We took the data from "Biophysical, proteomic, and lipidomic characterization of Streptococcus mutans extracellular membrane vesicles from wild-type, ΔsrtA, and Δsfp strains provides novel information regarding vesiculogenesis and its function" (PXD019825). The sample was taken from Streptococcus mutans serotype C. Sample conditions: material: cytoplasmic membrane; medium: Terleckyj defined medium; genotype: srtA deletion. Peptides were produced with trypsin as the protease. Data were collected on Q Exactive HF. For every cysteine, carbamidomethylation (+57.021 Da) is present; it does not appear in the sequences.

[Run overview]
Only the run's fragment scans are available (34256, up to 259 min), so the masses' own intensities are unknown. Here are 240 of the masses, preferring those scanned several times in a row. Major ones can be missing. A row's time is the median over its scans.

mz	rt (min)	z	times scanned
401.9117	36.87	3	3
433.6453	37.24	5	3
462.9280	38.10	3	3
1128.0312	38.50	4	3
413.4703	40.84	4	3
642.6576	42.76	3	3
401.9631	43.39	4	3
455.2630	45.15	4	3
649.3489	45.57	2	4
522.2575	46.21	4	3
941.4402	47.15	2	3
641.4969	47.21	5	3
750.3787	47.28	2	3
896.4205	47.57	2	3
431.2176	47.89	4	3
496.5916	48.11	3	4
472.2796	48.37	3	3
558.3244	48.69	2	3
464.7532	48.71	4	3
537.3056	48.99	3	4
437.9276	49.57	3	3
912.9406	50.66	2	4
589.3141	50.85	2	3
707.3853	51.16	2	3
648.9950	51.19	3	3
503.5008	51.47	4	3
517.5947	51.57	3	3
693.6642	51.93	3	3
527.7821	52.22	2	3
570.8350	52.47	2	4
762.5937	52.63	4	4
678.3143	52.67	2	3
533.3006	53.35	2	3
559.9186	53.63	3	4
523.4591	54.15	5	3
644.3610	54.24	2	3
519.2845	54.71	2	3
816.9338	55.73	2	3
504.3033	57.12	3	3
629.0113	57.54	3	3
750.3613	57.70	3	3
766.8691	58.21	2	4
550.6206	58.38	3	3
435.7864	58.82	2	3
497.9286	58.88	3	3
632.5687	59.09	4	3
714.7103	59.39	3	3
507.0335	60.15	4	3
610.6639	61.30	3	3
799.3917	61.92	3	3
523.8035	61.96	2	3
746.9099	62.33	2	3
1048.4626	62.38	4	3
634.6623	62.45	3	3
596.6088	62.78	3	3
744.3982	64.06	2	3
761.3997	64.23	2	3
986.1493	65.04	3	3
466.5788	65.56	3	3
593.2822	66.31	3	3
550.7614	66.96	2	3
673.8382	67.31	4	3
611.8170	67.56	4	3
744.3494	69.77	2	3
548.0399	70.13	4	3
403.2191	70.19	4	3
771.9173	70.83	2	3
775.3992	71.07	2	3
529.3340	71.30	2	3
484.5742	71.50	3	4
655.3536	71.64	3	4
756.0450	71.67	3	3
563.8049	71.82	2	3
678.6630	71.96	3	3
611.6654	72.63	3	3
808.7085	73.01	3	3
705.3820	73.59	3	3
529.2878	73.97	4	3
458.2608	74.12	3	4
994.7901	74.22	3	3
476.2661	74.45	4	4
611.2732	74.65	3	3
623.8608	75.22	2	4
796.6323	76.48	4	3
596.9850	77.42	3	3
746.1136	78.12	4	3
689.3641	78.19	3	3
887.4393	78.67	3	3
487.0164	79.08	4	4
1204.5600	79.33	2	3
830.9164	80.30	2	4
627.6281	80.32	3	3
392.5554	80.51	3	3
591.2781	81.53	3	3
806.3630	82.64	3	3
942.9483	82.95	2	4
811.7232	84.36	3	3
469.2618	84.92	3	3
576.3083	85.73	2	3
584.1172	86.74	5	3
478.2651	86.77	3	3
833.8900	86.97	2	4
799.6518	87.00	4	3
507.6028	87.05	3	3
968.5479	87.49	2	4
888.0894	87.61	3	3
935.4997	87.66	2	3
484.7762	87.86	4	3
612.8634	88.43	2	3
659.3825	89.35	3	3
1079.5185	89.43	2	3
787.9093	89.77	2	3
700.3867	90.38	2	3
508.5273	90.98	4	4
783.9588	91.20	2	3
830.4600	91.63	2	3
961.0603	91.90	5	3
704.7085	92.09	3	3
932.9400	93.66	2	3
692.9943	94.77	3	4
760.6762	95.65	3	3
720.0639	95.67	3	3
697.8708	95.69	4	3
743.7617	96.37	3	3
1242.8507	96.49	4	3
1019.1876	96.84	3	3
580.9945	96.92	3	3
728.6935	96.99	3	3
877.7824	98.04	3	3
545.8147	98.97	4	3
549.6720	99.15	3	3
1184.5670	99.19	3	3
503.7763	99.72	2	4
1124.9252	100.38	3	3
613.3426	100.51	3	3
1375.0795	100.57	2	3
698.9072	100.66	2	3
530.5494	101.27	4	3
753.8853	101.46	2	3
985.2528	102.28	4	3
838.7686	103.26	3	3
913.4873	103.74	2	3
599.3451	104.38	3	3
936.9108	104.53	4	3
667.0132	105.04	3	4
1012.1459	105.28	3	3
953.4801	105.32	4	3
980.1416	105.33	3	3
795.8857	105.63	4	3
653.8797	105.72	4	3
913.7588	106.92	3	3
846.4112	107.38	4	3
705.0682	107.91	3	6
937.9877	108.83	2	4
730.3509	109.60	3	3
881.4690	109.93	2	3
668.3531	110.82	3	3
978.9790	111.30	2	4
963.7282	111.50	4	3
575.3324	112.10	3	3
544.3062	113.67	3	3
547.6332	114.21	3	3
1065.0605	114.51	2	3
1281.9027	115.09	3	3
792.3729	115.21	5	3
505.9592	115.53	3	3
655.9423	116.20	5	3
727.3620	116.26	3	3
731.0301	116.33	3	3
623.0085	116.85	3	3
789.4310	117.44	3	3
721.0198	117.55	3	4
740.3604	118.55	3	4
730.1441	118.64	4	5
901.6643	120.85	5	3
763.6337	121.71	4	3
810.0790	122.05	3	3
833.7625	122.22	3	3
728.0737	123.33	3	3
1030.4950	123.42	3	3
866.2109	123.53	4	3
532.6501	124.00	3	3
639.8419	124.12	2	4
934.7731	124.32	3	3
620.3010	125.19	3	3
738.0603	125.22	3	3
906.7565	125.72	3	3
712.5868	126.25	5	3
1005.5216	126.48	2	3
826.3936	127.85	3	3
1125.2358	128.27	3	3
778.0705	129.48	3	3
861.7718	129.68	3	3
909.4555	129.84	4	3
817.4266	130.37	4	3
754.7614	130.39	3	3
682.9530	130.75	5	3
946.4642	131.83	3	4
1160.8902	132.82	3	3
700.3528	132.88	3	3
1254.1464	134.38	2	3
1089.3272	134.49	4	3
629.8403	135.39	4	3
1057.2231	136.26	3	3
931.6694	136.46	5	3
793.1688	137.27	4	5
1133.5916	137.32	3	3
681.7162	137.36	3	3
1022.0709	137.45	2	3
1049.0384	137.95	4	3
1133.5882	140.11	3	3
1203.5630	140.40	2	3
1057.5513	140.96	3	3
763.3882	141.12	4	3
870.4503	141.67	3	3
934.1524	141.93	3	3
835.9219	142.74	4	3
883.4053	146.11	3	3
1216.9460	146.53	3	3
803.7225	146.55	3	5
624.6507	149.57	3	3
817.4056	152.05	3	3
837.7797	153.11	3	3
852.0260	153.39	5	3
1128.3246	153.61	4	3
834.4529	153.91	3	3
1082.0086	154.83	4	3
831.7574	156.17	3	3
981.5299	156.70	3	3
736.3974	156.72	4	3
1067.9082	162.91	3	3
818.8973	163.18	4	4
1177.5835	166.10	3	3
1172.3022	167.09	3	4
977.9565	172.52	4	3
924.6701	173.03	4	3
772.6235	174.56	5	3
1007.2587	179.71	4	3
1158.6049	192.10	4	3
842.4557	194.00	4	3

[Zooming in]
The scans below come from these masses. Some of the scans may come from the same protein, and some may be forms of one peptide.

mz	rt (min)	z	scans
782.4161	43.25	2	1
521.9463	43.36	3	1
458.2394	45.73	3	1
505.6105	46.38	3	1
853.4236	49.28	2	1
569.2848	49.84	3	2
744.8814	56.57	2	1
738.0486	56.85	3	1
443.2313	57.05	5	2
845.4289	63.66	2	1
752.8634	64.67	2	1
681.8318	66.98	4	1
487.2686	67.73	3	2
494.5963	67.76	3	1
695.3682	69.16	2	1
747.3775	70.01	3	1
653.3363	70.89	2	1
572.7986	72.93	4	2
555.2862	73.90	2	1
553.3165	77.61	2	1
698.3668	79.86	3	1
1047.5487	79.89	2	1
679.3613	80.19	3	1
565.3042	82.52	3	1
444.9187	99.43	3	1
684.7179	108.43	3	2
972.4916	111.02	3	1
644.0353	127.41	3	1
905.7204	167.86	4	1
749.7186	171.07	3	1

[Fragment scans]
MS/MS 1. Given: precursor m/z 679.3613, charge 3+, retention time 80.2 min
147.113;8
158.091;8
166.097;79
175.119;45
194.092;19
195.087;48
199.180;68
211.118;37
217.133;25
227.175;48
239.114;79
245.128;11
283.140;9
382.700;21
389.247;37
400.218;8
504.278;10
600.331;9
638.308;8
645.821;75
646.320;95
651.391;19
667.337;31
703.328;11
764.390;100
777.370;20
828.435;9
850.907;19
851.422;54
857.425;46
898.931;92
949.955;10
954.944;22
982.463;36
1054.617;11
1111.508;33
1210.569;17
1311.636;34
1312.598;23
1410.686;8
Matches: {"ILVGDKVTVEMSPYDLTR": "high"}
Source protein: Translation initiation factor IF-1 (infA, Q8DS34)
Peak labels:
158.091,y1-NH3
175.119,y1
199.180,a2
227.175,b2
382.700,y6^2
389.247,y3
400.218,internal VGDK
504.278,y4
667.337,y5
764.390,y6
851.422,y7
982.463,y8
1054.617,b10
1111.508,y9
1210.569,y10
1311.636,y11
1410.686,y12

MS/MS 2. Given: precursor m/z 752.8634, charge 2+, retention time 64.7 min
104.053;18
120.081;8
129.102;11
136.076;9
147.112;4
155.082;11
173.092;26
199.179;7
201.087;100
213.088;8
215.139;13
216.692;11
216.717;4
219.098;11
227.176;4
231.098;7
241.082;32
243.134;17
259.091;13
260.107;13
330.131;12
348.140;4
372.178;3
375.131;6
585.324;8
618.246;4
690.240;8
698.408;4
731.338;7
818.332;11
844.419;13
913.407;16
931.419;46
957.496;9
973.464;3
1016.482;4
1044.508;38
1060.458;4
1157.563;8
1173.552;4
Matches: {"AEMQDDKLIIEEA": "high"}
Source protein: Clp-like ATP-dependent protease, ATP-binding subunit (clp, Q8DUH3)
Peak labels:
104.053,immonium M
173.092,a2
199.179,internal LI-CO
201.087,b2
215.139,internal IE-CO
219.098,y2
227.176,internal LI
231.098,internal EE-CO
241.082,internal EE-H2O
243.134,internal IE
259.091,internal EE
260.107,internal MQ
330.131,y3-H2O
348.140,y3
372.178,internal IEE
375.131,internal MQD
690.240,b6
818.332,b7
913.407,b8-H2O
931.419,b8
1044.508,b9

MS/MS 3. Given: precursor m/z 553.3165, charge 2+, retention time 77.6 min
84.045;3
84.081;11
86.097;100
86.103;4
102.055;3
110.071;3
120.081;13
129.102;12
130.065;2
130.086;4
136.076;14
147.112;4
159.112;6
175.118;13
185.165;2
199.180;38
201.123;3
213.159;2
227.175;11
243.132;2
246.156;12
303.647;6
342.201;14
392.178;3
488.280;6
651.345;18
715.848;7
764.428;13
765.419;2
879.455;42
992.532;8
Matches: {"LLDLYLEAR": "high"}
Source protein: 5-methyltetrahydropteroyltriglutamate--homocysteine methyltransferase (metE, Q8CWX6)
Peak labels:
84.045,immonium E-H2O
86.097,immonium L/I
102.055,immonium E
136.076,immonium Y
175.118,y1
199.180,a2
227.175,b2
243.132,internal LE
246.156,y2
342.201,b3
392.178,internal DLY
488.280,y4
651.345,y5
764.428,y6
879.455,y7
992.532,y8

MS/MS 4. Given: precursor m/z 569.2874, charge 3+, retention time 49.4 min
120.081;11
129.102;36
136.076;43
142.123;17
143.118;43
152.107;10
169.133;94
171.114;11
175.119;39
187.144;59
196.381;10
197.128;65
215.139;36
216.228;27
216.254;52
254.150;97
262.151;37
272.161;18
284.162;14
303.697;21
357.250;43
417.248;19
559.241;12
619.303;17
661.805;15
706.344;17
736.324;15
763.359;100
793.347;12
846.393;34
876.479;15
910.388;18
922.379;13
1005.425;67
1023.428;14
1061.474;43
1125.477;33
Matches: {"LTGIPVSQM(+15.99)GSSDIER": "high"}
Source protein: Clp-like ATP-dependent protease, ATP-binding subunit (clp, Q8DUH3)
Peak labels:
143.118,internal GI-CO
171.114,internal GI
175.119,y1
187.144,a2
197.128,b2-H2O
215.139,b2
254.150,b3-H2O
272.161,b3
284.162,internal PVS
417.248,y3
619.303,y5
706.344,y6
763.359,y7
846.393,y8-CH4SO
910.388,y8
1125.477,y10

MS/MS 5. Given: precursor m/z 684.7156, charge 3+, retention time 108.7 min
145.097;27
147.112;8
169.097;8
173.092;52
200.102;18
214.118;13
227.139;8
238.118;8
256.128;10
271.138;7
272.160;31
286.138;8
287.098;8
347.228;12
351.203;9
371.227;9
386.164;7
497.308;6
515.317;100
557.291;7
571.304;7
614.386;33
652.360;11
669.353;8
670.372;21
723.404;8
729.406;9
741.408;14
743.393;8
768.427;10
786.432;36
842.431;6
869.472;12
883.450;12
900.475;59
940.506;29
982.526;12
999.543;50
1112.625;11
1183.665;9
Matches: {"TAVVEGLAQAIVNGDVPASIK": "high"}
Source protein: Clp-like ATP-dependent protease, ATP-binding subunit (clp, Q8DUH3)
Peak labels:
145.097,a2
147.112,y1
169.097,internal PA
173.092,b2
200.102,internal AQ
214.118,internal VN
238.118,internal PAS-H2O
256.128,internal PAS
271.138,internal AQA
272.160,b3
286.138,internal VEG
287.098,internal NGD
347.228,y3
371.227,b4
386.164,internal VNGD
497.308,y5-H2O
515.317,y5
557.291,b6
614.386,y6
652.360,b7-H2O
670.372,b7
723.404,b8-H2O
729.406,y7
741.408,b8
768.427,y8-H2O
786.432,y8
869.472,b9
883.450,y9-NH3
900.475,y9
940.506,b10
999.543,y10
1112.625,y11
1183.665,y12

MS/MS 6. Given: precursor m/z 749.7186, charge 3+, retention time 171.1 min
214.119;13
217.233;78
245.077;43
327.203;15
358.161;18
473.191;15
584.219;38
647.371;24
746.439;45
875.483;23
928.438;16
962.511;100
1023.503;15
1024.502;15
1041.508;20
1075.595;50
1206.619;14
Matches: {"EDLDEIVNLMLSEVNTTLAK": "high"}
Source protein: Clp-like ATP-dependent protease, ATP-binding subunit (clp, Q8DUH3)
Peak labels:
214.119,internal VN
245.077,b2
327.203,internal IVN
358.161,b3
473.191,b4
584.219,b5-H2O
647.371,y6
746.439,y7
875.483,y8
962.511,y9
1023.503,b9-H2O
1024.502,b9-H2O+i
1041.508,b9
1075.595,y10

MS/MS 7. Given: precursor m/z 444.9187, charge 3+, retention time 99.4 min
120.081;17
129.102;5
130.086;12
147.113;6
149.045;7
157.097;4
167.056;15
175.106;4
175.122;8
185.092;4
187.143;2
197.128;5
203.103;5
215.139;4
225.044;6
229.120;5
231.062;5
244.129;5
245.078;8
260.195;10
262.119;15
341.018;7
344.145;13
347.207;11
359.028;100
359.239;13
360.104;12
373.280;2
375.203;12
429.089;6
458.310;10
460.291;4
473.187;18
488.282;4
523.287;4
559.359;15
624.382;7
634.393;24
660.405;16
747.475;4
Matches: {"IDDEIIGGFIIK": "high"}
Source protein: ATP synthase subunit delta (atpH, P95786)
Peak labels:
120.081,immonium F
129.102,y1-H2O
130.086,y1-NH3
147.113,y1
187.143,y3^2
229.120,b2
260.195,y2
262.119,internal GGF
344.145,b3
360.104,internal DDE
373.280,y3
375.203,internal IGGF
473.187,b4
634.393,y6
747.475,y7
Likely also present: TTLTAAITTVLAR, charge 3, m/z 444.60; its peaks: b2 203.103, y3 359.239, y4 458.310, y5 559.359, y6 660.405

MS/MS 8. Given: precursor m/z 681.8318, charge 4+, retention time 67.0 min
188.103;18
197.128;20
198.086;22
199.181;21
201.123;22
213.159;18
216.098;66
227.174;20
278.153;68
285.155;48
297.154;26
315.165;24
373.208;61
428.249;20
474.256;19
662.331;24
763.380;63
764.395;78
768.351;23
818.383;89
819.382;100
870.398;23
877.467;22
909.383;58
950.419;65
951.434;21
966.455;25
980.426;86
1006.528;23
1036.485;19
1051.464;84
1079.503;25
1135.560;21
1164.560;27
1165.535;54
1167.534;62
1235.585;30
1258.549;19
Matches: {"NTVIIATSNAGFGNEALTGQEDKDMK": "fairly high"}
Source protein: Clp-like ATP-dependent protease, ATP-binding subunit (clp, Q8DUH3)
Peak labels:
188.103,a2
198.086,b2-H2O
216.098,b2
278.153,y2
297.154,b3-H2O
315.165,b3
428.249,b4
768.351,y14^2
870.398,y16^2
950.419,y8
1051.464,y9
1164.560,y10
1235.585,y11
Likely also present: RNMTSLDFAEITTSTPEK, charge 3, m/z 681.00; its peaks: y3 373.208, y4 474.256, y6 662.331, y7 763.380, b7 818.383, b9 1036.485, b10 1165.535

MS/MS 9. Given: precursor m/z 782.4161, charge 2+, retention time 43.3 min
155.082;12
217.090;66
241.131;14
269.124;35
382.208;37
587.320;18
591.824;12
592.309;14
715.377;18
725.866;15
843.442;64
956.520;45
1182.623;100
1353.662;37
Matches: {"LPGNPEIQQAQAAAR": "high"}
Source protein: Clp-like ATP-dependent protease, ATP-binding subunit (clp, Q8DUH3)
Peak labels:
155.082,internal PG
269.124,internal PGN
382.208,b4
587.320,y6
591.824,y11^2
715.377,y7
725.866,y14^2
843.442,y8
956.520,y9
1182.623,y11
1353.662,y13

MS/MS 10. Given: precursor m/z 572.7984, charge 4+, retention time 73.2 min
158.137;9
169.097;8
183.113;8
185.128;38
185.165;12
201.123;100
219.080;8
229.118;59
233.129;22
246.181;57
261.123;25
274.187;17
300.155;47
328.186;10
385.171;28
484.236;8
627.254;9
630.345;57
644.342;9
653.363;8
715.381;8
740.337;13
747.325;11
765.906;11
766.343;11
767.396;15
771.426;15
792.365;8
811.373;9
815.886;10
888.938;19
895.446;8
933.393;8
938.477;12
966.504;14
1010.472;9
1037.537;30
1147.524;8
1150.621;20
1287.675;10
Matches: {"AIDLVDMTAAHLAAQHPATDVK": "high"}
Source protein: Clp-like ATP-dependent protease, ATP-binding subunit (clp, Q8DUH3)
Peak labels:
169.097,internal PA
185.128,b2
201.123,internal ID-CO
229.118,internal ID
246.181,y2
300.155,b3
328.186,internal DLV
385.171,internal PATD
484.236,internal PATDV
630.345,y6
644.342,y12^2
715.381,y14^2
765.906,y15^2
888.938,y17^2
938.477,y18^2
966.504,y9
1037.537,y10
1150.621,y11
1287.675,y12

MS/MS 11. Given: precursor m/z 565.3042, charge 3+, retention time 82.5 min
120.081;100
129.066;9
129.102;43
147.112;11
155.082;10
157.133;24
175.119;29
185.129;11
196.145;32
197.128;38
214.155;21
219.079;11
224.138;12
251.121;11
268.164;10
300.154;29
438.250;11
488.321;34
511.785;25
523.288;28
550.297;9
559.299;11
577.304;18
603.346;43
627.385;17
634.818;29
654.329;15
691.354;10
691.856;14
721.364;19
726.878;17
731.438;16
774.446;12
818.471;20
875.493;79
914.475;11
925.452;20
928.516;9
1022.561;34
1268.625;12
Matches: {"QLALDMFGSKDSIIR": "high"}
Source protein: Clp-like ATP-dependent protease, ATP-binding subunit (clp, Q8DUH3)
Peak labels:
120.081,immonium F
157.133,internal LA-CO
175.119,y1
185.129,internal LA
214.155,a2
224.138,b2-H2O
300.154,internal ALD
438.250,y8^2
488.321,y4
511.785,y9^2
523.288,b5-H2O
559.299,prec-H2O^3
577.304,y10^2
603.346,y5
634.818,y11^2
654.329,b6-H2O
691.354,y12^2
691.856,y12^2+i
726.878,y13^2
731.438,y6
818.471,y7
875.493,y8
1022.561,y9
1268.625,y11

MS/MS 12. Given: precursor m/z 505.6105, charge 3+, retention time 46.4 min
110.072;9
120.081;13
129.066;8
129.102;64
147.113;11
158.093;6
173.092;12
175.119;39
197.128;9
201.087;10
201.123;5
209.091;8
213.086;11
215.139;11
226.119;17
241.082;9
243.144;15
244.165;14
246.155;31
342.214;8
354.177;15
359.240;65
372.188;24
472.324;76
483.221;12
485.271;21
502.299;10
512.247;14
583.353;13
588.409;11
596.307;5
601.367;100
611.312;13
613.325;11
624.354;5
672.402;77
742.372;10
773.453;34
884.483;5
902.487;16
Matches: {"NKEIQETAEILAR": "high"}
Source protein: Clp-like ATP-dependent protease, ATP-binding subunit (clp, Q8DUH3)
Peak labels:
158.093,y1-NH3
173.092,internal TA
175.119,y1
201.087,internal AE
226.119,b2-NH3
243.144,b2
246.155,y2
342.214,y3-NH3
354.177,b3-H2O
359.240,y3
372.188,b3
472.324,y4
485.271,b4
583.353,y5-H2O
596.307,b5-NH3
601.367,y5
613.325,b5
672.402,y6
742.372,b6
773.453,y7
884.483,y8-H2O
902.487,y8

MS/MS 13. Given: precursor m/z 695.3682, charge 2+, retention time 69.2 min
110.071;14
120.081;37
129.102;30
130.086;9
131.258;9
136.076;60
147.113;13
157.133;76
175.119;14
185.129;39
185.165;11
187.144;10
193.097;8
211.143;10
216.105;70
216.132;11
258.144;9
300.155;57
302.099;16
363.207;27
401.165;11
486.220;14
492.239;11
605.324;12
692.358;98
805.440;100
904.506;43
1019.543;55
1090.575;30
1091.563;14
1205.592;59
Matches: {"ALDADVISIETSR": "fairly high"}
Source protein: 5-methyltetrahydropteroyltriglutamate--homocysteine methyltransferase (metE, Q8CWX6)
Peak labels:
157.133,a2
175.119,y1
185.129,b2
300.155,b3
302.099,internal DAD
401.165,internal DADV
486.220,b5
492.239,y4
605.324,y5
692.358,y6
805.440,y7
904.506,y8
1019.543,y9
1090.575,y10
1205.592,y11

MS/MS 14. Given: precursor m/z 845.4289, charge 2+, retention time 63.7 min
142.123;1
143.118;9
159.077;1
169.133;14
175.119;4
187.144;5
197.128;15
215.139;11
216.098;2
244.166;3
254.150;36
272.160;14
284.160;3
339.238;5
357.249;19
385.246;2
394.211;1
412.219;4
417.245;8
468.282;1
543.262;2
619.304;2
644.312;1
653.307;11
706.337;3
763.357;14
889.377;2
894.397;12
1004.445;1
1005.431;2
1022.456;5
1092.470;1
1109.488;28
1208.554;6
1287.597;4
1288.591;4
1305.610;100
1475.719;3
Compared with scan 4, the neutral mass is about 16.00 Da lighter. Shared peaks include scan 4's b2, b3, y1, y3, y5, y6 and y7. Moved by the same mass: scan 4's y8 to 894.397, y10 to 1109.488.
Matches: {"LTGIPVSQMGSSDIER": "high"}
Source protein: Clp-like ATP-dependent protease, ATP-binding subunit (clp, Q8DUH3)
Peak labels:
159.077,internal TG
175.119,y1
187.144,a2
197.128,b2-H2O
215.139,b2
216.098,internal SQ
244.166,a3
254.150,b3-H2O
272.160,b3
284.160,internal PVS
357.249,a4
385.246,b4
412.219,internal PVSQ
417.245,y3
543.262,internal PVSQM
619.304,y5
653.307,y12^2
706.337,y6
763.357,y7
894.397,y8
1004.445,y9-H2O
1005.431,y9-NH3
1022.456,y9
1092.470,y10-NH3
1109.488,y10
1208.554,y11
1287.597,y12-H2O
1288.591,y12-NH3
1305.610,y12
1475.719,y14

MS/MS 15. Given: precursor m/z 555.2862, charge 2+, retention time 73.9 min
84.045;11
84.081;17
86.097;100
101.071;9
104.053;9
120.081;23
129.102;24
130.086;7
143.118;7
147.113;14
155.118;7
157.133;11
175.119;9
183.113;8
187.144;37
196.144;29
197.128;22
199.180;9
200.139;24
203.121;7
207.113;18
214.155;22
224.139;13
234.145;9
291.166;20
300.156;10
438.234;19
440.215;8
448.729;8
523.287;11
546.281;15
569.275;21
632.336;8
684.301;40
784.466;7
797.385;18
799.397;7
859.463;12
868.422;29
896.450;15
Compared with scan 11, this peptide measures about 584.33 Da lighter. Shifted by that mass: that scan's y7 to 234.145 (y2 here), y8 to 291.166 (y3 here), y9 to 438.234 (y4 here), y11 to 684.301 (y6 here).
Matches: {"QLALDMFGSK": "high"}
Source protein: Clp-like ATP-dependent protease, ATP-binding subunit (clp, Q8DUH3)
Peak labels:
84.045,immonium Q-NH3
84.081,immonium K-NH3
86.097,immonium L/I
101.071,a1
104.053,immonium M
120.081,immonium F
129.102,y1-H2O
130.086,y1-NH3
147.113,y1
214.155,a2
224.139,b2-H2O
234.145,y2
291.166,y3
300.156,internal ALD
438.234,y4
523.287,b5-H2O
546.281,prec-H2O^2
569.275,y5
684.301,y6
797.385,y7
868.422,y8

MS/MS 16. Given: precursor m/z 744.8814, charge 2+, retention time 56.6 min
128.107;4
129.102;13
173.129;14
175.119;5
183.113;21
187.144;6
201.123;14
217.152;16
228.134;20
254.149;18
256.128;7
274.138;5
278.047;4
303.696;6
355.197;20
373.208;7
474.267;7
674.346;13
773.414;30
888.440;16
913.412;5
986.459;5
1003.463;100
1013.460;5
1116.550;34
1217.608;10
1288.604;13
Matches: {"VTATIN(+0.98)DVAEAVER": "high"}
Source protein: Clp-like ATP-dependent protease, ATP-binding subunit (clp, Q8DUH3)
Peak labels:
173.129,a2
175.119,y1
183.113,b2-H2O
201.123,b2
254.149,b3-H2O
256.128,internal TAT-H2O
274.138,internal TAT
355.197,b4-H2O
373.208,b4
474.267,y4
674.346,y6
773.414,y7
888.440,y8
1003.463,y9
1116.550,y10
1217.608,y11

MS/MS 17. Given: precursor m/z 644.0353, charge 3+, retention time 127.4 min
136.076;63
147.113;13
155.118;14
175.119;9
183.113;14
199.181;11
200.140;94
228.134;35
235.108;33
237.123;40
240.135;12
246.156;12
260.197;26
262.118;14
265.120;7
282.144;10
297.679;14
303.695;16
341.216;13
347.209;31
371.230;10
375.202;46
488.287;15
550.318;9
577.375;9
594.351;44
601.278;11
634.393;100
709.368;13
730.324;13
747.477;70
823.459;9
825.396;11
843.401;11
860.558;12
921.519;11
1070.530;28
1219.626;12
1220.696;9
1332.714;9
Relative to scan 7, the neutral mass is about 597.35 Da heavier. The peaks in common include scan 7's y1, y2, y6 and y7. Shifted by that mass: that scan's b4 to 1070.530 (b9 here).
Matches: {"NLIEKIDDEIIGGFIIK": "high"}
Source protein: ATP synthase subunit delta (atpH, P95786)
Peak labels:
147.113,y1
200.140,a2
228.134,b2
260.197,y2
262.118,internal GGF
341.216,b3
371.230,internal IEK
375.202,internal IGGF
577.375,y5
634.393,y6
747.477,y7
860.558,y8
1070.530,b9

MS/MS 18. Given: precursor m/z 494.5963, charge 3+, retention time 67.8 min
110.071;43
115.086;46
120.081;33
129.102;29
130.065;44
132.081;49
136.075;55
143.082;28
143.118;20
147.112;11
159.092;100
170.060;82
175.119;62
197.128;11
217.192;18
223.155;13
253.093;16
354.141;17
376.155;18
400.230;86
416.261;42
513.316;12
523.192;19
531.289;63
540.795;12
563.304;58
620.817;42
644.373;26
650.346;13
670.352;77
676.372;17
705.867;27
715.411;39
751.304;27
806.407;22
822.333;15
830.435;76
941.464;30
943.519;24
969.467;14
Matches: {"AAVDLSVQYIPQR plus a sodium ion in place of a proton (+21.982 Da), site not determined": "fairly high"}
Source protein: Clp-like ATP-dependent protease, ATP-binding subunit (clp, Q8DUH3)
Peak labels:
115.086,a2
136.075,immonium Y
143.082,b2
175.119,y1
400.230,y3
513.316,y4
620.817,y10^2
670.352,y11^2
676.372,y5
705.867,y12^2
806.407,b8
941.464,a9
969.467,b9

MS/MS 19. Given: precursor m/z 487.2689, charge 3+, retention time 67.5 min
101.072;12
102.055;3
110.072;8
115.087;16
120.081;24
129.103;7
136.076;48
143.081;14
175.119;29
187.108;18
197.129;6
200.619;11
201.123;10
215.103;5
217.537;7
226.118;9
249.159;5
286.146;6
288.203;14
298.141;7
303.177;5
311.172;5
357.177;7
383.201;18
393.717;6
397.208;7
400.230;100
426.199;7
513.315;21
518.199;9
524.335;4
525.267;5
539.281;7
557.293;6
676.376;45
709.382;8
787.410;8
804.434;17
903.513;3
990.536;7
Against scan 18, the neutral mass is about 21.98 Da lighter. The peaks in common include that scan's b2, y1, y3, y4 and y5.
Matches: {"AAVDLSVQYIPQR": "high"}
Source protein: Clp-like ATP-dependent protease, ATP-binding subunit (clp, Q8DUH3)
Peak labels:
101.072,immonium Q
115.087,a2
136.076,immonium Y
143.081,b2
175.119,y1
187.108,internal SV
200.619,y3^2
201.123,internal LS
215.103,internal VD
226.118,internal PQ
303.177,y2
357.177,b4
383.201,y3-NH3
400.230,y3
513.315,y4
539.281,b6-H2O
557.293,b6
676.376,y5
787.410,y6-NH3
804.434,y6
903.513,y7
990.536,y8

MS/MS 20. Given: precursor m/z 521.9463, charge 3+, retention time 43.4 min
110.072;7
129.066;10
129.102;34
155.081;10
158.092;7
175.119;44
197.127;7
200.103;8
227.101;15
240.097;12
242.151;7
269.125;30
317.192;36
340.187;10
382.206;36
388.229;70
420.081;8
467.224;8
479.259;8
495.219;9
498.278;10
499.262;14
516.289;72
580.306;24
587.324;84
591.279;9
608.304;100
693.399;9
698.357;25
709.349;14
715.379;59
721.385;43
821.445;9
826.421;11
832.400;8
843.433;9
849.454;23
The same neutral mass as scan 9, in a different charge state and at about the same time. Shared peaks include that scan's b4, y6, y7 and y8.
Matches: {"LPGNPEIQQAQAAAR": "high"}
Source protein: Clp-like ATP-dependent protease, ATP-binding subunit (clp, Q8DUH3)
Peak labels:
155.081,internal PG
158.092,y1-NH3
175.119,y1
200.103,internal QA
227.101,internal PE
242.151,internal IQ
269.125,internal PGN
317.192,y3
340.187,internal PEI
382.206,b4
388.229,y4
479.259,b5
495.219,internal PGNPE
499.262,y5-NH3
516.289,y5
580.306,a6
587.324,y6
591.279,b6-NH3
608.304,b6
698.357,y7-NH3
715.379,y7
721.385,b7
821.445,a8
826.421,y8-NH3
843.433,y8
849.454,b8

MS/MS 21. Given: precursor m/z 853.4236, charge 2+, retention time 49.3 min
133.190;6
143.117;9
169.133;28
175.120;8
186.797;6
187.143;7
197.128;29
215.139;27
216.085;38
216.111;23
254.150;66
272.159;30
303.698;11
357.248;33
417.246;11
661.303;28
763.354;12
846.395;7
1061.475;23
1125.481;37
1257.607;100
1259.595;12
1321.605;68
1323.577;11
The same neutral mass as scan 4, at another charge and at about the same time. Recurring here: that scan's b2, b3, y1, y3, y7 and y10.
Matches: {"LTGIPVSQM(+15.99)GSSDIER": "fairly high"}
Source protein: Clp-like ATP-dependent protease, ATP-binding subunit (clp, Q8DUH3)
Peak labels:
175.120,y1
187.143,a2
197.128,b2-H2O
215.139,b2
254.150,b3-H2O
272.159,b3
417.246,y3
661.303,y12^2
763.354,y7
846.395,y8-CH4SO
1125.481,y10
1257.607,y12-CH4SO
1321.605,y12

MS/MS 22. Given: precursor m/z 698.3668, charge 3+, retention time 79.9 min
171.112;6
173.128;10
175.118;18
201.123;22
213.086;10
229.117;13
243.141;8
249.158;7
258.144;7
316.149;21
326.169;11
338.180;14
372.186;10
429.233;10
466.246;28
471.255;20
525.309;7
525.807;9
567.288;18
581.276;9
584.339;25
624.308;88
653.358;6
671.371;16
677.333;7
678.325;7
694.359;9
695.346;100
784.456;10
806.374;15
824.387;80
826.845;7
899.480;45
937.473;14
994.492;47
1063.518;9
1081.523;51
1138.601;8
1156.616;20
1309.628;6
Matches: {"NKEVISIDISGLEAGTQYR": "high"}
Source protein: Clp-like ATP-dependent protease, ATP-binding subunit (clp, Q8DUH3)
Peak labels:
171.112,internal GL
173.128,internal IS-CO
175.118,y1
201.123,internal IS
229.117,internal EV
243.141,b2
258.144,internal KE
316.149,internal SID
338.180,y2
372.186,b3
429.233,internal EVIS
471.255,b4
567.288,y4
584.339,b5
624.308,y5
653.358,b6-H2O
671.371,b6
677.333,y6-H2O
678.325,y6-NH3
695.346,y6
784.456,b7
806.374,y7-H2O
824.387,y7
899.480,b8
937.473,y8
994.492,y9
1063.518,y10-H2O
1081.523,y10
1138.601,b11-H2O
1156.616,b11
1309.628,y12

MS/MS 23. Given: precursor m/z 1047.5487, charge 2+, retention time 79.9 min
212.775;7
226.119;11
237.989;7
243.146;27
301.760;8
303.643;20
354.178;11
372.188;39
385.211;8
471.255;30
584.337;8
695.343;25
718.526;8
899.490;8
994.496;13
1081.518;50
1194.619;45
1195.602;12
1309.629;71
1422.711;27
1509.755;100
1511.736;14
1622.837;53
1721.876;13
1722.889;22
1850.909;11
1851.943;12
Matches: {"NKEVISIDISGLEAGTQYR picked at isotope +1": "high"}
Source protein: Clp-like ATP-dependent protease, ATP-binding subunit (clp, Q8DUH3)
Peak labels:
226.119,b2-NH3
243.146,b2
354.178,b3-H2O
372.188,b3
471.255,b4
584.337,b5
695.343,y6
899.490,b8
994.496,y9
1081.518,y10
1194.619,y11
1309.629,y12
1422.711,y13
1509.755,y14
1622.837,y15
1721.876,y16
1722.889,y16+i

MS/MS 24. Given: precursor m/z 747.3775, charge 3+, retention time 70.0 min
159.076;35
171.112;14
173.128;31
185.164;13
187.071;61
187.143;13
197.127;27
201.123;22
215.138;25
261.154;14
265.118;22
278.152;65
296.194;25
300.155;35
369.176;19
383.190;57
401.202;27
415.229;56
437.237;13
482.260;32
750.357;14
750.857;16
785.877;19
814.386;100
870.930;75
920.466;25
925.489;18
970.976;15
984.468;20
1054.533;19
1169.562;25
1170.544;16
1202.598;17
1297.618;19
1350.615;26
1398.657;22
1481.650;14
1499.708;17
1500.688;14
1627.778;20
Matches: {"GELTVIGATTQDEYRNTIMK": "high"}
Source protein: Clp-like ATP-dependent protease, ATP-binding subunit (clp, Q8DUH3)
Peak labels:
159.076,a2
171.112,internal IG
173.128,internal TV-CO
187.071,b2
187.143,internal LT-CO
197.127,internal LT-H2O
201.123,internal TV
215.138,internal LT
278.152,y2
300.155,b3
383.190,b4-H2O
401.202,b4
482.260,b5-H2O
750.357,y12^2
750.857,y12^2+i
785.877,y13^2
814.386,y14^2
870.930,y15^2
920.466,y16^2
925.489,y7
970.976,y17^2
1054.533,y8
1169.562,y9
1297.618,y10
1398.657,y11
1499.708,y12
1627.778,y14

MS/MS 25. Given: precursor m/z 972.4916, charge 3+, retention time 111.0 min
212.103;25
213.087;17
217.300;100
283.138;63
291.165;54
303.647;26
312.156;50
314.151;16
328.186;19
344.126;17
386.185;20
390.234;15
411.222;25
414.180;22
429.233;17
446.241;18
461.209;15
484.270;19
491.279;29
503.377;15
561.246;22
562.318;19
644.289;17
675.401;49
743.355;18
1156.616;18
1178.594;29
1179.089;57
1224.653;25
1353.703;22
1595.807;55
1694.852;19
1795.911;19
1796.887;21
Matches: {"VVETMPNAMFTVELENGHQILATVSGK": "fairly high"}
Source protein: Translation initiation factor IF-1 (infA, Q8DS34)
Peak labels:
283.138,internal PNA
291.165,y3
328.186,b3
390.234,y4
411.222,b4-H2O
414.180,internal MPNA
429.233,b4
491.279,y5
561.246,internal PNAMF
562.318,y6
675.401,y7
1178.594,y22^2
1179.089,y22^2+i
1224.653,y12
1353.703,y13
1595.807,y15

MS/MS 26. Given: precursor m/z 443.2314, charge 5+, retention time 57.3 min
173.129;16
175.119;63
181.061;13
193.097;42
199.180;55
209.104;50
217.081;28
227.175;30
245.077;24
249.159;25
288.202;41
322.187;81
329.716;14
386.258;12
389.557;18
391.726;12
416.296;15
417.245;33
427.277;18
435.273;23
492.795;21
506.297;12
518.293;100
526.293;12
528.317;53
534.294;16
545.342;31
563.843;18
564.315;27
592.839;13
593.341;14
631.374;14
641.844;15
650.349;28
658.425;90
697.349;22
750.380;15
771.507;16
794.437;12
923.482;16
Matches: {"AHLIEEGYDEAMGVRPLRR": "high"}
Source protein: Clp-like ATP-dependent protease, ATP-binding subunit (clp, Q8DUH3)
Peak labels:
175.119,y1
209.104,b2
322.187,b3
427.277,y7^2
435.273,b4
492.795,y8^2
528.317,y9^2
564.315,b5
592.839,y10^2
593.341,y10^2+i
641.844,y11-NH3^2
650.349,y11^2
750.380,b7

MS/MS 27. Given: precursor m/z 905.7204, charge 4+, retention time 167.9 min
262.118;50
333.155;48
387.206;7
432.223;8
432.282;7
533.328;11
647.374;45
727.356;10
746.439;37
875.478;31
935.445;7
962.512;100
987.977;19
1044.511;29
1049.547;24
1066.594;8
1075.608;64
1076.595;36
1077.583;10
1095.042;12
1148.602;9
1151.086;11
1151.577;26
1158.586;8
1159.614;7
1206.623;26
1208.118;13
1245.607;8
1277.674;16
Compared with scan 6, this peptide measures about 1372.72 Da heavier. Recurring here: that scan's y6, y7, y8, y9 and y10.
Matches: {"FNAVIEFSHLSKEDLDEIVNLMLSEVNTTLAK": "high"}
Source protein: Clp-like ATP-dependent protease, ATP-binding subunit (clp, Q8DUH3)
Peak labels:
262.118,b2
333.155,b3
432.223,b4
432.282,y4
533.328,y5
647.374,y6
746.439,y7
875.478,y8
962.512,y9
987.977,b17^2
1044.511,b18^2
1075.608,y10
1151.086,b20^2
1158.586,b10
1206.623,y11
1245.607,b11

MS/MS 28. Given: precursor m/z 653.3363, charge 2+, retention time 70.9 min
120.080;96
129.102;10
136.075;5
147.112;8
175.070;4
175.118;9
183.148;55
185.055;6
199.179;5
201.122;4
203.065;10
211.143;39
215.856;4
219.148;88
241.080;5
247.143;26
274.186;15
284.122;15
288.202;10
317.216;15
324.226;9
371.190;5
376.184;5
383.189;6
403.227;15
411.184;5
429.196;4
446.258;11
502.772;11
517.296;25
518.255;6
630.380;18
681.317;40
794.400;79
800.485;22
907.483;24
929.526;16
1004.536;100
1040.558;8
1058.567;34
Matches: {"DSVPIIYDEVR": "high"}
Source protein: ATP synthase subunit delta (atpH, P95786)
Peak labels:
136.075,immonium Y
175.070,a2
175.118,y1
185.055,b2-H2O
203.065,b2
274.186,y2
284.122,b3-H2O
324.226,internal PII
403.227,y3
502.772,y8^2
518.255,y4
681.317,y5
794.400,y6
907.483,y7
1004.536,y8

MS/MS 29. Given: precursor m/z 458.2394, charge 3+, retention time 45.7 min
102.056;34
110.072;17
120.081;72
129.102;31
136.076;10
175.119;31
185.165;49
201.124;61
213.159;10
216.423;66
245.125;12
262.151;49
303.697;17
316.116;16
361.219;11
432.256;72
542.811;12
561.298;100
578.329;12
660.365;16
Matches: {"VIGQDEAVEAVSR": "high"}
Source protein: Clp-like ATP-dependent protease, ATP-binding subunit (clp, Q8DUH3)
Peak labels:
102.056,immonium E
175.119,y1
185.165,a2
213.159,b2
245.125,y2-NH3
262.151,y2
316.116,internal DEA
361.219,y3
432.256,y4
561.298,y5
660.365,y6

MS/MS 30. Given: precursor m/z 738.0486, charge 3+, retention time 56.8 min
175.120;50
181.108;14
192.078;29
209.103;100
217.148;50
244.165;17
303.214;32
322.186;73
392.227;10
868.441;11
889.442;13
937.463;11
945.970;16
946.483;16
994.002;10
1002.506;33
Same neutral mass as scan 26, in a different charge state and at about the same time. The peaks in common include that scan's b2, b3 and y1.
Matches: {"AHLIEEGYDEAMGVRPLRR": "low"}
Source protein: Clp-like ATP-dependent protease, ATP-binding subunit (clp, Q8DUH3), if the peptide is right
Peak labels:
175.120,y1
181.108,a2
209.103,b2
322.186,b3
889.442,y15^2
937.463,y16-NH3^2
945.970,y16^2
994.002,y17-NH3^2
1002.506,y17^2

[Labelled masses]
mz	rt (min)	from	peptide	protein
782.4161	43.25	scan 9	LPGNPEIQQAQAAAR	clp
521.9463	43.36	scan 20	LPGNPEIQQAQAAAR	clp
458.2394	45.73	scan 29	VIGQDEAVEAVSR	clp
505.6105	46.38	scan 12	NKEIQETAEILAR	clp
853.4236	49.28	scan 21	LTGIPVSQM(+15.99)GSSDIER	clp
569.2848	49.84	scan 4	LTGIPVSQM(+15.99)GSSDIER	clp
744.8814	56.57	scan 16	VTATIN(+0.98)DVAEAVER	clp
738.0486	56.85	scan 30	AHLIEEGYDEAMGVRPLRR (uncertain)	clp, if the peptide is right
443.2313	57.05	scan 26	AHLIEEGYDEAMGVRPLRR	clp
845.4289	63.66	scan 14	LTGIPVSQMGSSDIER	clp
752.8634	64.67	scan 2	AEMQDDKLIIEEA	clp
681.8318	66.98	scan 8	NTVIIATSNAGFGNEALTGQEDKDMK	clp
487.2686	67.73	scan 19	AAVDLSVQYIPQR	clp
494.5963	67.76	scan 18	AAVDLSVQYIPQR plus a sodium ion in place of a proton (+21.982 Da), site not determined	clp
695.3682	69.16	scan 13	ALDADVISIETSR	metE
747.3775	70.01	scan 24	GELTVIGATTQDEYRNTIMK	clp
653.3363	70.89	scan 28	DSVPIIYDEVR	atpH
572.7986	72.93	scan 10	AIDLVDMTAAHLAAQHPATDVK	clp
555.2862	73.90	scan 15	QLALDMFGSK	clp
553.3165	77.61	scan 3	LLDLYLEAR	metE
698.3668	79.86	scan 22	NKEVISIDISGLEAGTQYR	clp
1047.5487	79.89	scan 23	NKEVISIDISGLEAGTQYR picked at isotope +1	clp
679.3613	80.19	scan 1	ILVGDKVTVEMSPYDLTR	infA
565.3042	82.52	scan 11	QLALDMFGSKDSIIR	clp
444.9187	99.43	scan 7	IDDEIIGGFIIK	atpH
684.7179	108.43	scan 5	TAVVEGLAQAIVNGDVPASIK	clp
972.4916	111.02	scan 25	VVETMPNAMFTVELENGHQILATVSGK	infA
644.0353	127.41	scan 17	NLIEKIDDEIIGGFIIK	atpH
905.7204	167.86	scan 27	FNAVIEFSHLSKEDLDEIVNLMLSEVNTTLAK	clp
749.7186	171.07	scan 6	EDLDEIVNLMLSEVNTTLAK	clp

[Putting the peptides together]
- Scans 1 and 25: 2 peptides of Translation initiation factor IF-1 (infA, Q8DS34). These scans cover residues 13-39 and 47-64 of its 72 residues.
- Scans 2, 4, 5, 6, 8, 9, 10, 11, 12, 14, 15, 16, 18, 19, 20, 21, 22, 23, 24, 26, 27 and 29: 17 peptides of Clp-like ATP-dependent protease, ATP-binding subunit (clp, Q8DUH3). These scans cover residues 55-69, 100-112, 129-168, 224-243, 290-302, 308-329, 377-406, 418-430, 465-479, 560-585, 602-633, 646-664 and 689-701 of its 701 residues. Scan 30 may belong here too.
- Scans 3 and 13: 2 peptides of 5-methyltetrahydropteroyltriglutamate--homocysteine methyltransferase (metE, Q8CWX6). These scans cover residues 135-143 and 645-657 of its 745 residues.
- Scans 7, 17 and 28: 3 peptides of ATP synthase subunit delta (atpH, P95786). These scans cover residues 24-34 and 140-156 of its 178 residues.